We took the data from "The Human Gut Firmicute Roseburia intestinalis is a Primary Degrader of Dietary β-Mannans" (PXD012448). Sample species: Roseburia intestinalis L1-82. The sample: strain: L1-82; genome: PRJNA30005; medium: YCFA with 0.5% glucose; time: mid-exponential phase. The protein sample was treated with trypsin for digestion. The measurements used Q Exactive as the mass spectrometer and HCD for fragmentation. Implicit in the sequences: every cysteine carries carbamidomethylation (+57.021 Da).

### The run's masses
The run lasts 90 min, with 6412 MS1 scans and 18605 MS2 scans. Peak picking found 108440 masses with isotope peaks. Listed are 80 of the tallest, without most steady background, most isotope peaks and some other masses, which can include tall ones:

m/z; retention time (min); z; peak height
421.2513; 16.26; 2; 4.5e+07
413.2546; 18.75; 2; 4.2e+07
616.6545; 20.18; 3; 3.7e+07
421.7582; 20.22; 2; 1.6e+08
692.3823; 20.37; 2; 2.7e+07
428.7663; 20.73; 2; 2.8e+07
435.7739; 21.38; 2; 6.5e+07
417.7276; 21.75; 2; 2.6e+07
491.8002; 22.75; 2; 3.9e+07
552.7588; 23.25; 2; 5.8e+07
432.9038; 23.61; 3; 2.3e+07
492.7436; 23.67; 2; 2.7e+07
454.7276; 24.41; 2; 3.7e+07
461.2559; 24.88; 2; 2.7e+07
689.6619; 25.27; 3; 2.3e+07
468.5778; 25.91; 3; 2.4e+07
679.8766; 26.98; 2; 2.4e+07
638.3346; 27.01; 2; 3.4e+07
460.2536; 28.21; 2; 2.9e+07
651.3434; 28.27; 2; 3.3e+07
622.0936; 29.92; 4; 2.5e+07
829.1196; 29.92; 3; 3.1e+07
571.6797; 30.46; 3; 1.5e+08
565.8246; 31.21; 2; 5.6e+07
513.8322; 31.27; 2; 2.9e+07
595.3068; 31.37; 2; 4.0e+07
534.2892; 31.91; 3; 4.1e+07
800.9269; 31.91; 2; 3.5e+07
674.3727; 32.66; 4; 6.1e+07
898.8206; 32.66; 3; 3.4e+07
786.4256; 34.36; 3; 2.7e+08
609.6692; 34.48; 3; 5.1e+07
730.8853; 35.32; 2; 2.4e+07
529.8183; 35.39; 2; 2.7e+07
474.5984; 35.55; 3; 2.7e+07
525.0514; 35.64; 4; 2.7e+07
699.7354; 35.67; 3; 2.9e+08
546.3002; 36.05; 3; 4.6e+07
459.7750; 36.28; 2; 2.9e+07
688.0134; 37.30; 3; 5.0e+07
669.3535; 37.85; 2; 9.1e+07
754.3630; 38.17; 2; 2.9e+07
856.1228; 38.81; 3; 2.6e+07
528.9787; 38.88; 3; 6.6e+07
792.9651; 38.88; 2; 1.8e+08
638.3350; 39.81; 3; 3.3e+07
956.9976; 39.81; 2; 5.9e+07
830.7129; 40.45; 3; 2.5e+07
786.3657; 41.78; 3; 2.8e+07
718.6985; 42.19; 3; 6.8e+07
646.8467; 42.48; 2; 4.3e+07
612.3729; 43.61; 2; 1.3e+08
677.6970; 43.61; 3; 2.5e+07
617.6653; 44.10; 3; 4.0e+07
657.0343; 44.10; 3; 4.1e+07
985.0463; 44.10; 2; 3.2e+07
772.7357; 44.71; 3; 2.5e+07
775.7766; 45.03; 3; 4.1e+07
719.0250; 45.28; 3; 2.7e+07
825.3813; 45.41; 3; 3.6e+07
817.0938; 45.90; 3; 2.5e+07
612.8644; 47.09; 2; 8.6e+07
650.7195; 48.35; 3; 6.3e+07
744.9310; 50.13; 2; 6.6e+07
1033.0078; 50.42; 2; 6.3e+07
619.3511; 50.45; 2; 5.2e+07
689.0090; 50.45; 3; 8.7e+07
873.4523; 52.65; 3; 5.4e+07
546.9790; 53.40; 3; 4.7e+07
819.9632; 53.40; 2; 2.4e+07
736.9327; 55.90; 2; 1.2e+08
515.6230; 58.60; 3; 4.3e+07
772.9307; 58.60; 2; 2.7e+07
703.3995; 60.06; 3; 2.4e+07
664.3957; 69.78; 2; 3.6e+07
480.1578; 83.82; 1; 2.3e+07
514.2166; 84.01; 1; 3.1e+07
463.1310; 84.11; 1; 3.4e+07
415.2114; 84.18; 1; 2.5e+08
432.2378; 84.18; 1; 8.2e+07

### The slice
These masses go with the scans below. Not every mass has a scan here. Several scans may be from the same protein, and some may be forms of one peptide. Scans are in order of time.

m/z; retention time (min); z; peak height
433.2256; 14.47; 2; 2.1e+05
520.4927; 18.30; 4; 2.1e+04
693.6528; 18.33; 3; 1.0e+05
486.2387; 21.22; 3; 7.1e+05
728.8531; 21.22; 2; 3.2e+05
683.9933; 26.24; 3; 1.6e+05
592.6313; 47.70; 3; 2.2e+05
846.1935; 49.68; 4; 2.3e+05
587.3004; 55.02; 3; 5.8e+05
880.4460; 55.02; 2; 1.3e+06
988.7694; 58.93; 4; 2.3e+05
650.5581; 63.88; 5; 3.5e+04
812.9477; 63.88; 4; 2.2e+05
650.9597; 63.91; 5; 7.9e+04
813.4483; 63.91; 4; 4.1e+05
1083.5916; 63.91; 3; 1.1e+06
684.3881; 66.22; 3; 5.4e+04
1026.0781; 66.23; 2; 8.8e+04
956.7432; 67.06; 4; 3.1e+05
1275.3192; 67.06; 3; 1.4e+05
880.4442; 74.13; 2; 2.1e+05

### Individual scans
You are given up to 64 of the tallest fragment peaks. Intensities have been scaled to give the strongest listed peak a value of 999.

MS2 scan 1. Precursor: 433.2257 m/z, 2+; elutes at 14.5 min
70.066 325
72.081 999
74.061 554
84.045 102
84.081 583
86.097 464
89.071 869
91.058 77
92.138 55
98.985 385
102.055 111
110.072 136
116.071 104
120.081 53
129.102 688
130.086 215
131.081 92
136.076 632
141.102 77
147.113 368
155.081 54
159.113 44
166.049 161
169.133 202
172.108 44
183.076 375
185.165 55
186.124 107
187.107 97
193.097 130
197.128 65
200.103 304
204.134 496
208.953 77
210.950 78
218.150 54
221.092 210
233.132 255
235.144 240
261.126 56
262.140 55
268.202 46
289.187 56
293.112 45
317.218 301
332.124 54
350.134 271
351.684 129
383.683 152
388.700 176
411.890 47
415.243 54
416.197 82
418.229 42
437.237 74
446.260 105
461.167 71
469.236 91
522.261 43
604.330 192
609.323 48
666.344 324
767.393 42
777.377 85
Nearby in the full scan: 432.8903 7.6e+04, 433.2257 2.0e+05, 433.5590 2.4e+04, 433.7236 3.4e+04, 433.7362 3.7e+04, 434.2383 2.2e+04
Candidate: AQGYEIGK [99%]
Annotated peaks: y1-H2O = 129.102 | immonium Y = 136.076 | immonium K-NH3 = 84.081 | y2 = 204.134 | immonium L/I = 86.097 | b2-NH3 = 183.076 | y1 = 147.113 | y6 = 666.344 | b2 = 200.103 | y3 = 317.218 | internal GYE = 350.134 | y1-NH3 = 130.086 | y7-H2O++ = 388.700 | immonium E = 102.055 | y2-H2O = 186.124 | y4 = 446.260 | immonium E-H2O = 84.045 | y2-NH3 = 187.107 | y7-NH3 = 777.377 | internal GYE-H2O = 332.124 | y5 = 609.323 | a2 = 172.108
Probable second peptide in the scan: VYSVEAAK [z=2] - y2 = 218.150 | y3 = 289.187 | y4 = 418.229 | y6 = 604.330 | y7 = 767.393

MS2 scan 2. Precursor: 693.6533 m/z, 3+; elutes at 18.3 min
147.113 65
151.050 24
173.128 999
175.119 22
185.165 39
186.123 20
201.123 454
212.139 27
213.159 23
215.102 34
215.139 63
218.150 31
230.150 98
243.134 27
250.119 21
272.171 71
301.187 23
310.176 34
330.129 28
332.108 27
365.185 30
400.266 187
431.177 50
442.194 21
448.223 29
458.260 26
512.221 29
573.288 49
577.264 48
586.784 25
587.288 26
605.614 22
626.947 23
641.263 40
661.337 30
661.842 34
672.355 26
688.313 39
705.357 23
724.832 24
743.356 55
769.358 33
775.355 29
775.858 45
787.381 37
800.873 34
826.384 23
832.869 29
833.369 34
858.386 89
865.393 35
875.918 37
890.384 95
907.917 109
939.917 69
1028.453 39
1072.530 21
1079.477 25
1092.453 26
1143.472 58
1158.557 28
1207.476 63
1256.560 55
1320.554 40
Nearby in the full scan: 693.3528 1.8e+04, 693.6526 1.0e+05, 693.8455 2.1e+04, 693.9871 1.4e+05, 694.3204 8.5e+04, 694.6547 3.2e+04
Candidate: SLVDDTKIDYCKEM[Oxidation]M[Oxidation]AK [99%]
Annotated peaks: a2 = 173.128 | b2 = 201.123 | y15-CH4SO++ = 907.917 | internal TK = 230.150 | y14++ = 890.384 | y14-CH4SO++ = 858.386 | y15++ = 939.917 | y1 = 147.113 | y9 = 1207.476 | y10-CH4SO = 1256.560 | y12-CH4SO++ = 743.356 | internal VDDT = 431.177 | y5-CH4SO = 577.264 | b13-NH3++ = 775.858 | y5 = 641.263 | y10 = 1320.554 | y8-CH4SO = 1028.453 | internal LV-CO = 185.165 | y7-CH4SO = 865.393 | internal VD = 215.102 | y13++ isotope = 833.369 | y13-CH4SO++ = 800.873 | y6 = 769.358 | y2 = 218.150 | y3 = 365.185 | y13++ = 832.869 | y4-CH4SO = 448.223 | y12++ = 775.355 | y4 = 512.221 | internal VDD = 330.129 | internal DDT = 332.108 | internal TK-H2O = 212.139 | internal DTKI = 458.260 | y8 = 1092.453 | y11++ = 724.832 | y3-CH4SO = 301.187 | y6-CH4SO = 705.357 | y15+++ = 626.947 | internal LV = 213.159

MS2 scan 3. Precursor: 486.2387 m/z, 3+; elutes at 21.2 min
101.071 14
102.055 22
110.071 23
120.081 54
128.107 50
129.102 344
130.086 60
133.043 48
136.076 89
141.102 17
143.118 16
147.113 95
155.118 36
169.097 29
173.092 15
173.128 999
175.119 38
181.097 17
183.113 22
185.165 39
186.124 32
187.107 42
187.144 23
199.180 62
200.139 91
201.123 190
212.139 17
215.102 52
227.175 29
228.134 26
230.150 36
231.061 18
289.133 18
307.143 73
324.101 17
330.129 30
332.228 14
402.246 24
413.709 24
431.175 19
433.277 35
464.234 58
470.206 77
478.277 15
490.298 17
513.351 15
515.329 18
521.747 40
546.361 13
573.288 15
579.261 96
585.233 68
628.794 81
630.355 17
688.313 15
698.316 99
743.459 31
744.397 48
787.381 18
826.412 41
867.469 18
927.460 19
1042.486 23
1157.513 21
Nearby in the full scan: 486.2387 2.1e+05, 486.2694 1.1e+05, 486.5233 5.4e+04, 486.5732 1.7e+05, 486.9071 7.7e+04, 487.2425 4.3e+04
Relative to scan 2, the neutral mass is about 622.24 Da lighter. Recurring here: scan 2's b2 and y1. Moved by the same mass, divided by the ion's charge: that scan's y8 to 470.206 (y3 here), y9 to 585.233 (y4 here), y10 to 698.316 (y5 here), y11++ to 413.709 (y6++ here), y12++ to 464.234 (y7++ here).
Candidate: SLVDDTKIDYCK [99%]
Annotated peaks: a2 = 173.128 | y1-H2O = 129.102 | b2 = 201.123 | y5 = 698.316 | y9++ = 579.261 | y1 = 147.113 | immonium Y = 136.076 | y10++ = 628.794 | y3 = 470.206 | y2 = 307.143 | y4 = 585.233 | y1-NH3 = 130.086 | y7++ = 464.234 | internal VD = 215.102 | immonium C(cam) = 133.043 | internal VD-CO = 187.107 | y6 = 826.412 | y8++ = 521.747 | internal TK = 230.150 | internal VDD = 330.129 | y6++ = 413.709 | y8 = 1042.486 | b2-H2O = 183.113 | y9 = 1157.513 | internal VDDT = 431.175 | y7 = 927.460 | internal DD = 231.061 | y2-H2O = 289.133 | internal TK-H2O = 212.139 | internal YC = 324.101

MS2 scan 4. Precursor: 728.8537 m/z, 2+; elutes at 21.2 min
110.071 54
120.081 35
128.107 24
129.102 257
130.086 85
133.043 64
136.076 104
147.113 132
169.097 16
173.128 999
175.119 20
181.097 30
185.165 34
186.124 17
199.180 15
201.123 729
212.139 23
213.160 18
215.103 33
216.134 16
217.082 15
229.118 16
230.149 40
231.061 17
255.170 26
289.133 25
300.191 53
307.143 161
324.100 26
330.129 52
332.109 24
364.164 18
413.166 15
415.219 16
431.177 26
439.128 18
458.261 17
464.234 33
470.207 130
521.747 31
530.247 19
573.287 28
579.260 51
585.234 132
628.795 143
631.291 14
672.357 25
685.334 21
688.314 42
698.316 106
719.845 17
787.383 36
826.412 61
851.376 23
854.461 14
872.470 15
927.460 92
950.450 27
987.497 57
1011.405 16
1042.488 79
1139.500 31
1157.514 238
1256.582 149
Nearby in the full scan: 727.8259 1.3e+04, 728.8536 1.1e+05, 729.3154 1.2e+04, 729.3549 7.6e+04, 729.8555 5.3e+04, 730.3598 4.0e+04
Same neutral mass as scan 3, in a different charge state and at about the same time. The peaks in common include that scan's y6, y7, y7++, y8, y8++, y9, y9++ and y10++.
Candidate: SLVDDTKIDYCK [99%]
Annotated peaks: a2 = 173.128 | b2 = 201.123 | y1-H2O = 129.102 | y9 = 1157.514 | y2 = 307.143 | y10 = 1256.582 | y10++ = 628.795 | y1 = 147.113 | y4 = 585.234 | y3 = 470.207 | y5 = 698.316 | immonium Y = 136.076 | y7 = 927.460 | y1-NH3 = 130.086 | y8 = 1042.488 | immonium C(cam) = 133.043 | y6 = 826.412 | b9 = 987.497 | b3 = 300.191 | internal VDD = 330.129 | y9++ = 579.260 | internal TK = 230.149 | internal LV-CO = 185.165 | y7++ = 464.234 | internal VD = 215.103 | y8++ = 521.747 | y9-H2O = 1139.500 | internal YC = 324.100 | internal VDDT = 431.177 | y2-H2O = 289.133 | internal DDT = 332.109 | internal TK-H2O = 212.139 | y11++ = 685.334 | b5 = 530.247 | internal DYC = 439.128 | internal LV = 213.160 | internal DTKI = 458.261 | internal DD = 231.061 | parent-H2O++ = 719.845 | internal ID = 229.118 | b4 = 415.219 | b8 = 872.470 | internal DT = 217.082 | b6 = 631.291 | b8-H2O = 854.461

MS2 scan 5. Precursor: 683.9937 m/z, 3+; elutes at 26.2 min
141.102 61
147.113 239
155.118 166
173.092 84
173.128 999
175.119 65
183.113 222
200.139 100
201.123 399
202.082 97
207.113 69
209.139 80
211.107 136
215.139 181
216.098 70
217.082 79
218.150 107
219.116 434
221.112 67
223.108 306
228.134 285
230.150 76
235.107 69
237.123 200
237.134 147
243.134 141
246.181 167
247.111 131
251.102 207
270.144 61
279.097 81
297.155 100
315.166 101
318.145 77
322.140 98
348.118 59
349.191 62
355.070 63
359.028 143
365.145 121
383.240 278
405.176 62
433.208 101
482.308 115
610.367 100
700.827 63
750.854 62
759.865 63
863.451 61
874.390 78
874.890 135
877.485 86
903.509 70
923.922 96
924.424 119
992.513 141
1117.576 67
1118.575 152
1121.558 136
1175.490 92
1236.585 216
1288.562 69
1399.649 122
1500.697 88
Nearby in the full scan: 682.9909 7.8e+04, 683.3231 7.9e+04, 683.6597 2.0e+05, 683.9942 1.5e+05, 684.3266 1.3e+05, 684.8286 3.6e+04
Candidate: SLVDDTKIDYCKEMMAK with an M+3 precursor [90%]
Annotated peaks: a2 = 173.128 | b2 = 201.123 | y1 = 147.113 | b2-H2O = 183.113 | y14++ isotope = 874.890 | y11-NH3 = 1399.649 | y15++ isotope = 924.424 | y2 = 218.150 | y2-H2O = 200.139 | y15++ = 923.922 | y9 = 1175.490 | y12-NH3 = 1500.697 | y14++ = 874.390 | y10 = 1288.562 | y3 = 349.191 | y12-NH3++ = 750.854

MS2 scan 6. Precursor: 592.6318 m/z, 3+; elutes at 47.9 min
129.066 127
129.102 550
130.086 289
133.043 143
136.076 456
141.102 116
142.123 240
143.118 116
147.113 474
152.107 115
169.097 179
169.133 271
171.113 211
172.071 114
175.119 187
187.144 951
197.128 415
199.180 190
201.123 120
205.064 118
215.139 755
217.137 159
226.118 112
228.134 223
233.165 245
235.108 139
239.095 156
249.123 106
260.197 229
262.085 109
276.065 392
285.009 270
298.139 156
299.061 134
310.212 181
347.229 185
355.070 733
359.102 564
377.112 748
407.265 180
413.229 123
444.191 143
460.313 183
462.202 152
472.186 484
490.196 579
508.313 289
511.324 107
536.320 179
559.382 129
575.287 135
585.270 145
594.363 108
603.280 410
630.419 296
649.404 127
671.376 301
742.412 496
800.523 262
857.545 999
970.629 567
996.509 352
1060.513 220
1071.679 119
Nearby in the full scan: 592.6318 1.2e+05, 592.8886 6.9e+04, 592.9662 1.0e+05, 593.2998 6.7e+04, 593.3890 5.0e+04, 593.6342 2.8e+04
Candidate: CDTLIIGGGM[Oxidation]AYTFLK [99%]
Annotated peaks: b3 = 377.112 | b4 = 490.196 | b3-H2O = 359.102 | y1-H2O = 129.102 | y6 = 742.412 | b4-H2O = 472.186 | y1 = 147.113 | immonium Y = 136.076 | b5 = 603.280 | b2 = 276.065 | y10-CH4SO = 996.509 | y5 = 671.376 | y1-NH3 = 130.086 | y4 = 508.313 | y2 = 260.197 | internal IGG = 228.134 | y10 = 1060.513 | y3 = 407.265 | a4 = 462.202 | b5-H2O = 585.270 | a1 = 133.043 | a5 = 575.287 | internal GGG = 172.071 | internal GGM[Oxidation] = 262.085
Probable second peptide in the scan: LTLGGLAVLTVK [z=2] - b2 = 215.139 | y3 = 347.229 | y4 = 460.313 | y5 = 559.382 | y6 = 630.419 | y8 = 800.523 | y9 = 857.545 | y10 = 970.629 | y11 = 1071.679

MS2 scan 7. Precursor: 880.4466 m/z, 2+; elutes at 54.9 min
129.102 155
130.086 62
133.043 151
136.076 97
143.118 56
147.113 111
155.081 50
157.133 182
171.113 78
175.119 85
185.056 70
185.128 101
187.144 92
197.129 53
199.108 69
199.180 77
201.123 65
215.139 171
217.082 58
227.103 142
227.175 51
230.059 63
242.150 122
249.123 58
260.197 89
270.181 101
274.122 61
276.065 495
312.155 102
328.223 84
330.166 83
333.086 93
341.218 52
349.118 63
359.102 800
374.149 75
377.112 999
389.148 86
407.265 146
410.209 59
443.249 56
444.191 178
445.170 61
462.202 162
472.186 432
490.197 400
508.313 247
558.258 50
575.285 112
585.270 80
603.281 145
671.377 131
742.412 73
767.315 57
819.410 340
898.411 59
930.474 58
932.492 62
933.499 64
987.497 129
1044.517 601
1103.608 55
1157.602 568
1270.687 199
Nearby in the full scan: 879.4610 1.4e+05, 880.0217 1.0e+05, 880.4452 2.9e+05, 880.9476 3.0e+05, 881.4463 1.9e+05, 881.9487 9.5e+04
Relative to scan 6, this peptide measures about 15.99 Da lighter. Recurring here: that scan's b4, b5, y1, y2, y3, y4, y5 and y6. Moved by the same mass: scan 6's y10 to 1044.517.
Candidate: CDTLIIGGGMAYTFLK [99%]
Annotated peaks: b3 = 377.112 | b3-H2O = 359.102 | y10 = 1044.517 | y11 = 1157.602 | b2 = 276.065 | b4-H2O = 472.186 | b4 = 490.197 | y4 = 508.313 | y12 = 1270.687 | internal TL = 215.139 | a4 = 462.202 | y1-H2O = 129.102 | a1 = 133.043 | y3 = 407.265 | b5 = 603.281 | y5 = 671.377 | y9 = 987.497 | a5 = 575.285 | y1 = 147.113 | internal DTL-H2O = 312.155 | immonium Y = 136.076 | internal TL-CO = 187.144 | y2 = 260.197 | internal TLI = 328.223 | internal DTL = 330.166 | b5-H2O = 585.270 | internal IG = 171.113 | internal LI-CO = 199.180 | y6 = 742.412 | a3 = 349.118 | y1-NH3 = 130.086 | y8 = 930.474 | internal TF = 249.123 | internal DT = 217.082 | internal IG-CO = 143.118 | internal DTLI = 443.249 | internal TL-H2O = 197.129 | internal IIGG = 341.218 | internal LI = 227.175

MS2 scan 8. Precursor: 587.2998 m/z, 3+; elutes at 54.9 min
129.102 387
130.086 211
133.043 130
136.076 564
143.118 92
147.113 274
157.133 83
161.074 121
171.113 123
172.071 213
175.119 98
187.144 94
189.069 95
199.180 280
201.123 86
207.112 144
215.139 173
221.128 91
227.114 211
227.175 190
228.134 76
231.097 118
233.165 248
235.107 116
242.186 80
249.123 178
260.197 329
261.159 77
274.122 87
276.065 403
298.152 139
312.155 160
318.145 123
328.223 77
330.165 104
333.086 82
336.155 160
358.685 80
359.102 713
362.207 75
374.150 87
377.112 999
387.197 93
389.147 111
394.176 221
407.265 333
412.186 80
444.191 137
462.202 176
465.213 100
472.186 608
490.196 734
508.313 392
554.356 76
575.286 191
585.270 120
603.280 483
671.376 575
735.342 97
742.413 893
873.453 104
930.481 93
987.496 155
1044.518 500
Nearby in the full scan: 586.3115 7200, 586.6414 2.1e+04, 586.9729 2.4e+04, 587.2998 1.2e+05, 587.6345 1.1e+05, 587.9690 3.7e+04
The same neutral mass as scan 7, at another charge and at about the same time. Recurring here: that scan's y2, y3, y4, y5, y6, y8, y9 and y10.
Candidate: CDTLIIGGGMAYTFLK [99%]
Annotated peaks: b3 = 377.112 | y6 = 742.413 | b4 = 490.196 | b3-H2O = 359.102 | b4-H2O = 472.186 | y5 = 671.376 | immonium Y = 136.076 | y10 = 1044.518 | b5 = 603.280 | b2 = 276.065 | y4 = 508.313 | y1-H2O = 129.102 | y3 = 407.265 | y2 = 260.197 | internal LI-CO = 199.180 | y1 = 147.113 | internal FL-CO = 233.165 | internal YTF-H2O = 394.176 | internal GGG = 172.071 | y1-NH3 = 130.086 | a5 = 575.286 | internal LI = 227.175 | internal TF = 249.123 | a4 = 462.202 | internal TL = 215.139 | internal AYT = 336.155 | internal DTL-H2O = 312.155 | y9 = 987.496 | internal AY-CO = 207.112 | a1 = 133.043 | internal IG = 171.113 | internal AYT-H2O = 318.145 | internal GM-CO = 161.074 | b5-H2O = 585.270 | internal AY = 235.107 | y7 = 873.453 | internal DTL = 330.165 | internal GM = 189.069 | internal TL-CO = 187.144 | y8 = 930.481 | internal IG-CO = 143.118 | internal TF-CO = 221.128 | y2-H2O = 242.186 | internal YTF = 412.186 | internal TLI = 328.223 | internal FL = 261.159 | internal IGG = 228.134 | internal TFL = 362.207

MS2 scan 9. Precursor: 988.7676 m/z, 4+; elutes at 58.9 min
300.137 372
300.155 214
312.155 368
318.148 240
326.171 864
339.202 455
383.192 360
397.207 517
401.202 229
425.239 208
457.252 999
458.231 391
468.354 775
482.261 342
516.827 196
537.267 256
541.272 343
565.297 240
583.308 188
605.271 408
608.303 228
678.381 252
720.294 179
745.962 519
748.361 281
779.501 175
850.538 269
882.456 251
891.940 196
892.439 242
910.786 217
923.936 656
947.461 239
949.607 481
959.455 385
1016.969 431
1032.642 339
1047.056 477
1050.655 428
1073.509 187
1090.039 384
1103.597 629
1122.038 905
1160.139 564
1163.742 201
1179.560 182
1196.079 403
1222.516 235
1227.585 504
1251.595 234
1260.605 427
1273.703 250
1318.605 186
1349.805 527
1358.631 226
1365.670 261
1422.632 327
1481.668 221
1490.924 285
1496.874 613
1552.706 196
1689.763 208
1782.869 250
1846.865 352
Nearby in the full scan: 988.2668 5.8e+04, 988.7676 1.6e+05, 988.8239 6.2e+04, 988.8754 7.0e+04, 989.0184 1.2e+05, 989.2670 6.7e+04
Candidate: KLLLPVDAVTIADFPNPIDAPVEVTVCDVKDM[Oxidation]PADR with an M+2 precursor [98%]
Annotated peaks: y20++ = 1122.038 | internal PID = 326.171 | b4 = 468.354 | y16++ = 923.936 | b14 = 1496.874 | b13 = 1349.805 | internal PIDA = 397.207 | y22++ = 1227.585 | b9 = 949.607 | y18++ = 1016.969 | b10 = 1050.655 | y5 = 605.271 | y4 = 458.231 | y17++ = 959.455 | y20-CH4SO++ = 1090.039 | internal PVD = 312.155 | internal PVDA = 383.192 | y16 = 1846.865 | y5-CH4SO = 541.272 | internal PVDAV = 482.261 | b10-H2O = 1032.642 | y12 = 1422.632 | y20+++ = 748.361 | b8 = 850.538 | internal PNPID = 537.267 | y16-CH4SO = 1782.869 | y16-CH4SO++ isotope = 892.439 | y8 = 947.461 | y10 = 1222.516 | internal TIAD = 401.202 | internal PNPIDA = 608.303 | y24++ = 1358.631 | internal IAD = 300.155 | internal LPVD = 425.239 | b11 = 1163.742 | y16-CH4SO++ = 891.940 | b10-H2O++ = 516.827 | internal PVDAVT = 583.308 | y19++ = 1073.509 | y6 = 720.294 | b7 = 779.501

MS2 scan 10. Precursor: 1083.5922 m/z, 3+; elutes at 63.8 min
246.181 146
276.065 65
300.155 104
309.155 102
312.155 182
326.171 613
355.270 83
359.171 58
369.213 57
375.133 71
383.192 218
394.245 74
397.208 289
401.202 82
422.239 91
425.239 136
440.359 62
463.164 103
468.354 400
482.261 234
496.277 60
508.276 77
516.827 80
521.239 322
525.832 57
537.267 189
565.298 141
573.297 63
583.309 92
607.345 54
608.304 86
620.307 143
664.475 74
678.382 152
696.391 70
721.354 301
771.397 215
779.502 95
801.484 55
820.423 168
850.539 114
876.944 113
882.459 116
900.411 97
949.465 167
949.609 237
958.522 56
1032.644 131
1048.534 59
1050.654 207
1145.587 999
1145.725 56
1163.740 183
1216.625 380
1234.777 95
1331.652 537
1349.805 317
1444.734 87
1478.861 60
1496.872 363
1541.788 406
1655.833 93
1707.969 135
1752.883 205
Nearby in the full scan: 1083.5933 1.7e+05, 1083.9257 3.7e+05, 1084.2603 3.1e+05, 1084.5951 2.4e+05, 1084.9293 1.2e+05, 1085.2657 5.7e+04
Candidate: KLLLPVDAVTIADFPNPIDAPVEVTVCDVK [99%]
Annotated peaks: y10 = 1145.587 | internal PID = 326.171 | y12 = 1331.652 | y14 = 1541.788 | b4 = 468.354 | y11 = 1216.625 | b14 = 1496.872 | y4 = 521.239 | b13 = 1349.805 | y6 = 721.354 | internal PIDA = 397.208 | b9 = 949.609 | internal PVDAV = 482.261 | internal PVDA = 383.192 | y14++ = 771.397 | b10 = 1050.654 | y16 = 1752.883 | internal PNPID = 537.267 | b11 = 1163.740 | internal PVD = 312.155 | y7 = 820.423 | y8 = 949.465 | y2 = 246.181 | y5 = 620.307 | internal LPVD = 425.239 | b16 = 1707.969 | b10-H2O = 1032.644 | b8 = 850.539 | y16++ = 876.944 | internal IAD = 300.155 | internal PNP = 309.155 | b7 = 779.502 | b12 = 1234.777 | y15 = 1655.833 | internal PVDAVT = 583.309 | internal PNPI = 422.239 | y13 = 1444.734 | internal PNPIDA = 608.304 | b3 = 355.270 | internal TIAD = 401.202 | b10-H2O++ = 516.827 | b6 = 664.475 | internal VCD = 375.133 | internal CD = 276.065 | y10++ = 573.297 | a4 = 440.359 | b14-H2O = 1478.861 | y9 = 1048.534 | internal FPN = 359.171 | b10++ = 525.832 | b11-H2O = 1145.725

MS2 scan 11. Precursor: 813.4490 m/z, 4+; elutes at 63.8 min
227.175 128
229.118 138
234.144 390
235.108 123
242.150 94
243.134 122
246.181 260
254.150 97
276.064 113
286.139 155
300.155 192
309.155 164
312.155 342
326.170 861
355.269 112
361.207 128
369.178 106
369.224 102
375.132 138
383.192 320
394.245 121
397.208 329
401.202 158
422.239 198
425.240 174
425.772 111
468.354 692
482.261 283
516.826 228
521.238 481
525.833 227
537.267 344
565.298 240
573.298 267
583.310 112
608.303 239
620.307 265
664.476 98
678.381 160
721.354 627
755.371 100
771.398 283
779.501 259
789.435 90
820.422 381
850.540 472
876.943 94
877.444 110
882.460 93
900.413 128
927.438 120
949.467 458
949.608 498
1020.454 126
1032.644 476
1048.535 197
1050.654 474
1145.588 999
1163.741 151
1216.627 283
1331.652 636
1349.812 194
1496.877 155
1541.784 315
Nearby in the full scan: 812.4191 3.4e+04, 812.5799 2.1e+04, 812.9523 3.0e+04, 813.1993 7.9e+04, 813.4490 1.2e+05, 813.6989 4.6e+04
Candidate: KLLLPVDAVTIADFPNPIDAPVEVTVCDVK with an M+2 precursor [98%]
Annotated peaks: y10 = 1145.588 | internal PID = 326.170 | b4 = 468.354 | y12 = 1331.652 | y6 = 721.354 | b9 = 949.608 | y4 = 521.238 | b10-H2O = 1032.644 | b10 = 1050.654 | b8 = 850.540 | y8 = 949.467 | y7 = 820.422 | internal PNPID = 537.267 | internal PVD = 312.155 | internal PIDA = 397.208 | internal PVDA = 383.192 | y14 = 1541.784 | y11 = 1216.627 | internal PVDAV = 482.261 | y14++ = 771.398 | y10++ = 573.298 | y5 = 620.307 | y2 = 246.181 | b7 = 779.501 | internal PNPIDA = 608.303 | b10-H2O++ = 516.826 | b10++ = 525.833 | internal PNPI = 422.239 | y9 = 1048.535 | b13 = 1349.812 | internal IAD = 300.155 | internal LPVD = 425.240 | internal PNP = 309.155 | internal TIAD = 401.202 | internal VDA = 286.139 | b14 = 1496.877 | b11 = 1163.741 | internal ID = 229.118 | internal VCD = 375.132 | internal LL = 227.175 | y3 = 361.207 | internal CD = 276.064 | internal PVDAVT = 583.310 | b3 = 355.269 | b8++ = 425.772 | y16++ isotope = 877.444 | b6 = 664.476 | y16++ = 876.943

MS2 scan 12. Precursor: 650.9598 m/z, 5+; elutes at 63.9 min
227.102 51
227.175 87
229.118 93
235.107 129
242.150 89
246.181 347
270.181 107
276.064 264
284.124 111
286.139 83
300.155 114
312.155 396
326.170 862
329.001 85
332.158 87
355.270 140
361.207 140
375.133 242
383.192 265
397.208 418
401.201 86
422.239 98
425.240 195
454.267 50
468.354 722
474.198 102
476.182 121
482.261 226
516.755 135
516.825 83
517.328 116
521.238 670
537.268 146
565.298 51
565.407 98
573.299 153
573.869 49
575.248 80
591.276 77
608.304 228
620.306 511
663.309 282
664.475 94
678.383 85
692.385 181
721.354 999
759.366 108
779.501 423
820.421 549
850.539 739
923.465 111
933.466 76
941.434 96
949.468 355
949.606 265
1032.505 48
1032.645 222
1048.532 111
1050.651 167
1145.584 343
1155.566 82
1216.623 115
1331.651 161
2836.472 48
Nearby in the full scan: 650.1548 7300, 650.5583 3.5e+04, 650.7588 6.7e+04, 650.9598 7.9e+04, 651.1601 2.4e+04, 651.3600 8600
Candidate: KLLLPVDAVTIADFPNPIDAPVEVTVCDVK with an M+2 precursor [95%]
Annotated peaks: y6 = 721.354 | internal PID = 326.170 | b8 = 850.539 | b4 = 468.354 | y4 = 521.238 | y7 = 820.421 | y5 = 620.306 | b7 = 779.501 | internal PIDA = 397.208 | internal PVD = 312.155 | y8 = 949.468 | y2 = 246.181 | y10 = 1145.584 | internal PVDA = 383.192 | b9 = 949.606 | internal CD = 276.064 | internal VCD = 375.133 | internal PNPIDA = 608.304 | internal PVDAV = 482.261 | b10-H2O = 1032.645 | internal LPVD = 425.240 | b10 = 1050.651 | y12 = 1331.651 | y10++ = 573.299 | internal PNPID = 537.268 | b3 = 355.270 | y3 = 361.207 | internal TVCD = 476.182 | b10-H2O++ isotope = 517.328 | y11 = 1216.623 | internal IAD = 300.155 | y9 = 1048.532 | internal DAP = 284.124 | internal DFPN = 474.198 | internal PNPI = 422.239 | b5 = 565.407 | b6 = 664.475 | internal ID = 229.118 | internal LL = 227.175 | internal TIAD = 401.201 | internal VDA = 286.139 | b10-H2O++ = 516.825

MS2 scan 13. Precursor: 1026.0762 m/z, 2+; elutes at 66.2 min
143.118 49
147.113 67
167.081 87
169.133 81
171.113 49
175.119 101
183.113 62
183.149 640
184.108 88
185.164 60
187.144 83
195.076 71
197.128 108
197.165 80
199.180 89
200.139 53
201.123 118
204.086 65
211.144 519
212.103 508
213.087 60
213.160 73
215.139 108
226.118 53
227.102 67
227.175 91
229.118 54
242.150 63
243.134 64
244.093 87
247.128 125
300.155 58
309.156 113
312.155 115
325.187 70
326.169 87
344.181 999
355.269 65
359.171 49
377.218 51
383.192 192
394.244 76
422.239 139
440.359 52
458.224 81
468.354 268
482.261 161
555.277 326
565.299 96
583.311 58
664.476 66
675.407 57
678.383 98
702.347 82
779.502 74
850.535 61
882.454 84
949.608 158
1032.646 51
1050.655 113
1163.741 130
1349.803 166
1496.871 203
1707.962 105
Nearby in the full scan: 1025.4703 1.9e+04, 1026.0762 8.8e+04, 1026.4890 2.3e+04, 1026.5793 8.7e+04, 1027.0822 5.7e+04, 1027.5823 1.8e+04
Relative to scan 10, the neutral mass is about 1197.62 Da lighter. The peaks in common include scan 10's b7, b8, b9, b10, b11, b13, b14 and b16. Moved by the same mass: that scan's y15 to 458.224 (y4 here), y16 to 555.277 (y5 here).
Candidate: KLLLPVDAVTIADFPNPID [99%]
Annotated peaks: y3 = 344.181 | y5 = 555.277 | b4 = 468.354 | b14 = 1496.871 | internal PVDA = 383.192 | b13 = 1349.803 | internal PVDAV = 482.261 | b9 = 949.608 | internal PNPI = 422.239 | b11 = 1163.741 | y2 = 247.128 | internal PVD = 312.155 | internal PNP = 309.156 | b10 = 1050.655 | b16 = 1707.962 | y3-H2O = 326.169 | y6 = 702.347 | y4 = 458.224 | b7 = 779.502 | internal NPI = 325.187 | b6 = 664.476 | b3 = 355.269 | b8 = 850.535 | internal IAD = 300.155 | internal PVDAVT = 583.311 | b13++ = 675.407 | y2-H2O = 229.118 | a4 = 440.359 | b10-H2O = 1032.646 | internal FPN = 359.171

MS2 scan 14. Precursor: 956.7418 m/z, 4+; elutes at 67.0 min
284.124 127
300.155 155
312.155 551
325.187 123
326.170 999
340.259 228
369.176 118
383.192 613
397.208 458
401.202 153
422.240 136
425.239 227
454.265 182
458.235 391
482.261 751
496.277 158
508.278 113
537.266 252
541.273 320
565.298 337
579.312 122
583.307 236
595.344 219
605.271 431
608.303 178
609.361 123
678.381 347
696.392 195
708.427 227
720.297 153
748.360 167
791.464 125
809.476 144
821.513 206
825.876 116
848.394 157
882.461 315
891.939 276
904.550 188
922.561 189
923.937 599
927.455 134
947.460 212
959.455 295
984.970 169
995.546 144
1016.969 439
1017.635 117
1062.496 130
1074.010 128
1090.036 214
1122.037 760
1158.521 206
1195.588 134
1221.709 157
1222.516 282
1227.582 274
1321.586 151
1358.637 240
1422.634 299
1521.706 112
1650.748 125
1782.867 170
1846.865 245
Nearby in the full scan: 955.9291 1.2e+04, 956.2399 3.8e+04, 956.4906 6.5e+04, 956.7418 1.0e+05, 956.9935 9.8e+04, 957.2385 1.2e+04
Candidate: LLLPVDAVTIADFPNPIDAPVEVTVCDVKDM[Oxidation]PADR with an M+2 precursor [98%]
Annotated peaks: internal PID = 326.170 | y20++ = 1122.037 | internal PVDAV = 482.261 | internal PVDA = 383.192 | y16++ = 923.937 | internal PVD = 312.155 | internal PIDA = 397.208 | y18++ = 1016.969 | y5 = 605.271 | y4 = 458.235 | y5-CH4SO = 541.273 | y12 = 1422.634 | y17++ = 959.455 | y10 = 1222.516 | y16-CH4SO++ = 891.939 | y22++ = 1227.582 | internal PNPID = 537.266 | y16 = 1846.865 | y24++ = 1358.637 | internal PVDAVT = 583.307 | b3 = 340.259 | internal LPVD = 425.239 | y20-CH4SO++ = 1090.036 | y8 = 947.460 | b8 = 821.513 | y10-CH4SO = 1158.521 | b9 = 922.561 | b9-H2O = 904.550 | internal PNPIDA = 608.303 | y16-CH4SO = 1782.867 | y18-CH4SO++ = 984.970 | y20+++ = 748.360 | b12 = 1221.709 | y7 = 848.394 | internal IAD = 300.155 | y6 = 720.297 | internal TIAD = 401.202 | y11 = 1321.586 | internal PNPI = 422.240 | y22-CH4SO++ = 1195.588 | y17-CH4SO++ = 927.455 | y9 = 1062.496 | internal DAP = 284.124 | y14 = 1650.748 | internal NPI = 325.187 | b10-H2O = 1017.635 | y14++ = 825.876 | y13 = 1521.706

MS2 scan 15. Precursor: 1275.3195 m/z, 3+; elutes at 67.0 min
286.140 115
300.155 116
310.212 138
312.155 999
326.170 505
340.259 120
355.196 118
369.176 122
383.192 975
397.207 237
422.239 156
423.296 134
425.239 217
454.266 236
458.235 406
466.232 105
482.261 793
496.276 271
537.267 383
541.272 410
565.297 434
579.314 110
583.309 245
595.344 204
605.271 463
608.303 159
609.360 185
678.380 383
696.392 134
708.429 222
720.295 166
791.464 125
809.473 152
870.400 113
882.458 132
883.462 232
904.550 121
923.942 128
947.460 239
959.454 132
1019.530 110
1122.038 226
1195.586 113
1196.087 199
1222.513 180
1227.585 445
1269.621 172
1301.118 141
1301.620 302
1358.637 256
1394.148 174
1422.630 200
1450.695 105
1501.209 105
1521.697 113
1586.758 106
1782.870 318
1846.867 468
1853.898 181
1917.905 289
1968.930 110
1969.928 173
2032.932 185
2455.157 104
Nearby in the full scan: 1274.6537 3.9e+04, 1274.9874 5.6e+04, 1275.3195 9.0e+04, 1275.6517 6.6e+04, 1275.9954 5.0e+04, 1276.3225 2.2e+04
Candidate: LLLPVDAVTIADFPNPIDAPVEVTVCDVKDM[Oxidation]PADR with an M+2 precursor [99%]
Annotated peaks: internal PVD = 312.155 | internal PVDA = 383.192 | internal PVDAV = 482.261 | internal PID = 326.170 | y16 = 1846.867 | y5 = 605.271 | y22++ = 1227.585 | y5-CH4SO = 541.272 | y4 = 458.235 | internal PNPID = 537.267 | y16-CH4SO = 1782.870 | y23++ isotope = 1301.620 | y17 = 1917.905 | y24++ = 1358.637 | internal PVDAVT = 583.309 | y8 = 947.460 | internal PIDA = 397.207 | y8-CH4SO = 883.462 | y20++ = 1122.038 | internal LPVD = 425.239 | y12 = 1422.630 | y22-CH4SO++ isotope = 1196.087 | y18 = 2032.932 | y17-CH4SO = 1853.898 | y10 = 1222.513 | y25++ = 1394.148 | y18-CH4SO isotope = 1969.928 | y6 = 720.295 | internal PNPIDA = 608.303 | internal PNPI = 422.239 | y23++ = 1301.118 | internal LPV = 310.212 | internal LLPV = 423.296 | y17++ = 959.454 | y16++ = 923.942 | b9-H2O = 904.550 | b3 = 340.259 | internal IAD = 300.155 | internal VDA = 286.140 | y22-CH4SO++ = 1195.586 | y13 = 1521.697 | y18-CH4SO = 1968.930 | y26++ = 1450.695 | y27++ = 1501.209

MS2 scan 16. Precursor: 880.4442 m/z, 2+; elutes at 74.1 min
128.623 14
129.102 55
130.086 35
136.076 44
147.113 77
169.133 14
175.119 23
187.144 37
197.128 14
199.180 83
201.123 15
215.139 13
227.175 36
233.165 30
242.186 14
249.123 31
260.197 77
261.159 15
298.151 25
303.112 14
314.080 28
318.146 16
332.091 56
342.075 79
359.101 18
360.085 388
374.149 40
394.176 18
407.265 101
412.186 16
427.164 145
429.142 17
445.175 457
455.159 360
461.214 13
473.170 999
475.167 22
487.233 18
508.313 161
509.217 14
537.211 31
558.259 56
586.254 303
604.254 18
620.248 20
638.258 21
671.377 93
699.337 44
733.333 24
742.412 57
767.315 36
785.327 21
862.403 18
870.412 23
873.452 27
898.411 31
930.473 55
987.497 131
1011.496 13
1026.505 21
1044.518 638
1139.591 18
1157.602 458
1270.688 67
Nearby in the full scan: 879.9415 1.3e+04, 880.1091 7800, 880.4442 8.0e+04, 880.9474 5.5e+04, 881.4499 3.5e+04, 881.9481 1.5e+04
Same neutral mass as scan 8, at another charge, but 19 min later. The peaks in common include that scan's y3, y4, y5, y6, y7, y8, y9 and y10.
Candidate: CDTLIIGGGMAYTFLK [99%]
Annotated peaks: y10 = 1044.518 | y11 = 1157.602 | y4 = 508.313 | y9 = 987.497 | y3 = 407.265 | y5 = 671.377 | y1 = 147.113 | y2 = 260.197 | y12 = 1270.688 | y6 = 742.412 | y1-H2O = 129.102 | y8 = 930.473 | immonium Y = 136.076 | y1-NH3 = 130.086 | y7 = 873.452 | y10-H2O = 1026.505 | y11-H2O = 1139.591 | internal YTF-H2O = 394.176 | b3-H2O = 359.101 | internal YTF = 412.186 | internal GGGM = 303.112 | y2-H2O = 242.186

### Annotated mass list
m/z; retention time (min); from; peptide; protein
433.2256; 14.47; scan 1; AQGYEIGK; pgk
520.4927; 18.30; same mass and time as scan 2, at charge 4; SLVDDTKIDYCKEM[Oxidation]M[Oxidation]AK; pgk
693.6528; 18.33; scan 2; SLVDDTKIDYCKEM[Oxidation]M[Oxidation]AK; pgk
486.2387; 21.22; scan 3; SLVDDTKIDYCK; pgk
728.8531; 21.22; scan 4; SLVDDTKIDYCK; pgk
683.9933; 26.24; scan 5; SLVDDTKIDYCKEMMAK with an M+3 precursor; pgk
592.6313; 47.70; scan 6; CDTLIIGGGM[Oxidation]AYTFLK; pgk
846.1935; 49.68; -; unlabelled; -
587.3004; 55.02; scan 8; CDTLIIGGGMAYTFLK; pgk
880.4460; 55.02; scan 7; CDTLIIGGGMAYTFLK; pgk
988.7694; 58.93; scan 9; KLLLPVDAVTIADFPNPIDAPVEVTVCDVKDM[Oxidation]PADR with an M+2 precursor; pgk
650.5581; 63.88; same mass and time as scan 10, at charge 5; KLLLPVDAVTIADFPNPIDAPVEVTVCDVK; pgk
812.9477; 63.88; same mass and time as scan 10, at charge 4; KLLLPVDAVTIADFPNPIDAPVEVTVCDVK; pgk
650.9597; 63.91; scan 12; KLLLPVDAVTIADFPNPIDAPVEVTVCDVK with an M+2 precursor; pgk
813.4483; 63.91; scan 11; KLLLPVDAVTIADFPNPIDAPVEVTVCDVK with an M+2 precursor; pgk
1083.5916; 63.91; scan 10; KLLLPVDAVTIADFPNPIDAPVEVTVCDVK; pgk
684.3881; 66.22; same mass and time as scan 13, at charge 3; KLLLPVDAVTIADFPNPID; pgk
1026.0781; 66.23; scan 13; KLLLPVDAVTIADFPNPID; pgk
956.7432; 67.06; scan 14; LLLPVDAVTIADFPNPIDAPVEVTVCDVKDM[Oxidation]PADR with an M+2 precursor; pgk
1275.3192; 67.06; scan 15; LLLPVDAVTIADFPNPIDAPVEVTVCDVKDM[Oxidation]PADR with an M+2 precursor; pgk
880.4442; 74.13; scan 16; CDTLIIGGGMAYTFLK; pgk

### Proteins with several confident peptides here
- Scans 1, 2, 3, 4, 5, 6, 7, 8, 9, 10, 11, 12, 13, 14, 15 and 16: 8 peptides of Phosphoglycerate kinase (pgk, C7GDN2). These scans cover residues 222-262 and 269-304 of its 407 residues.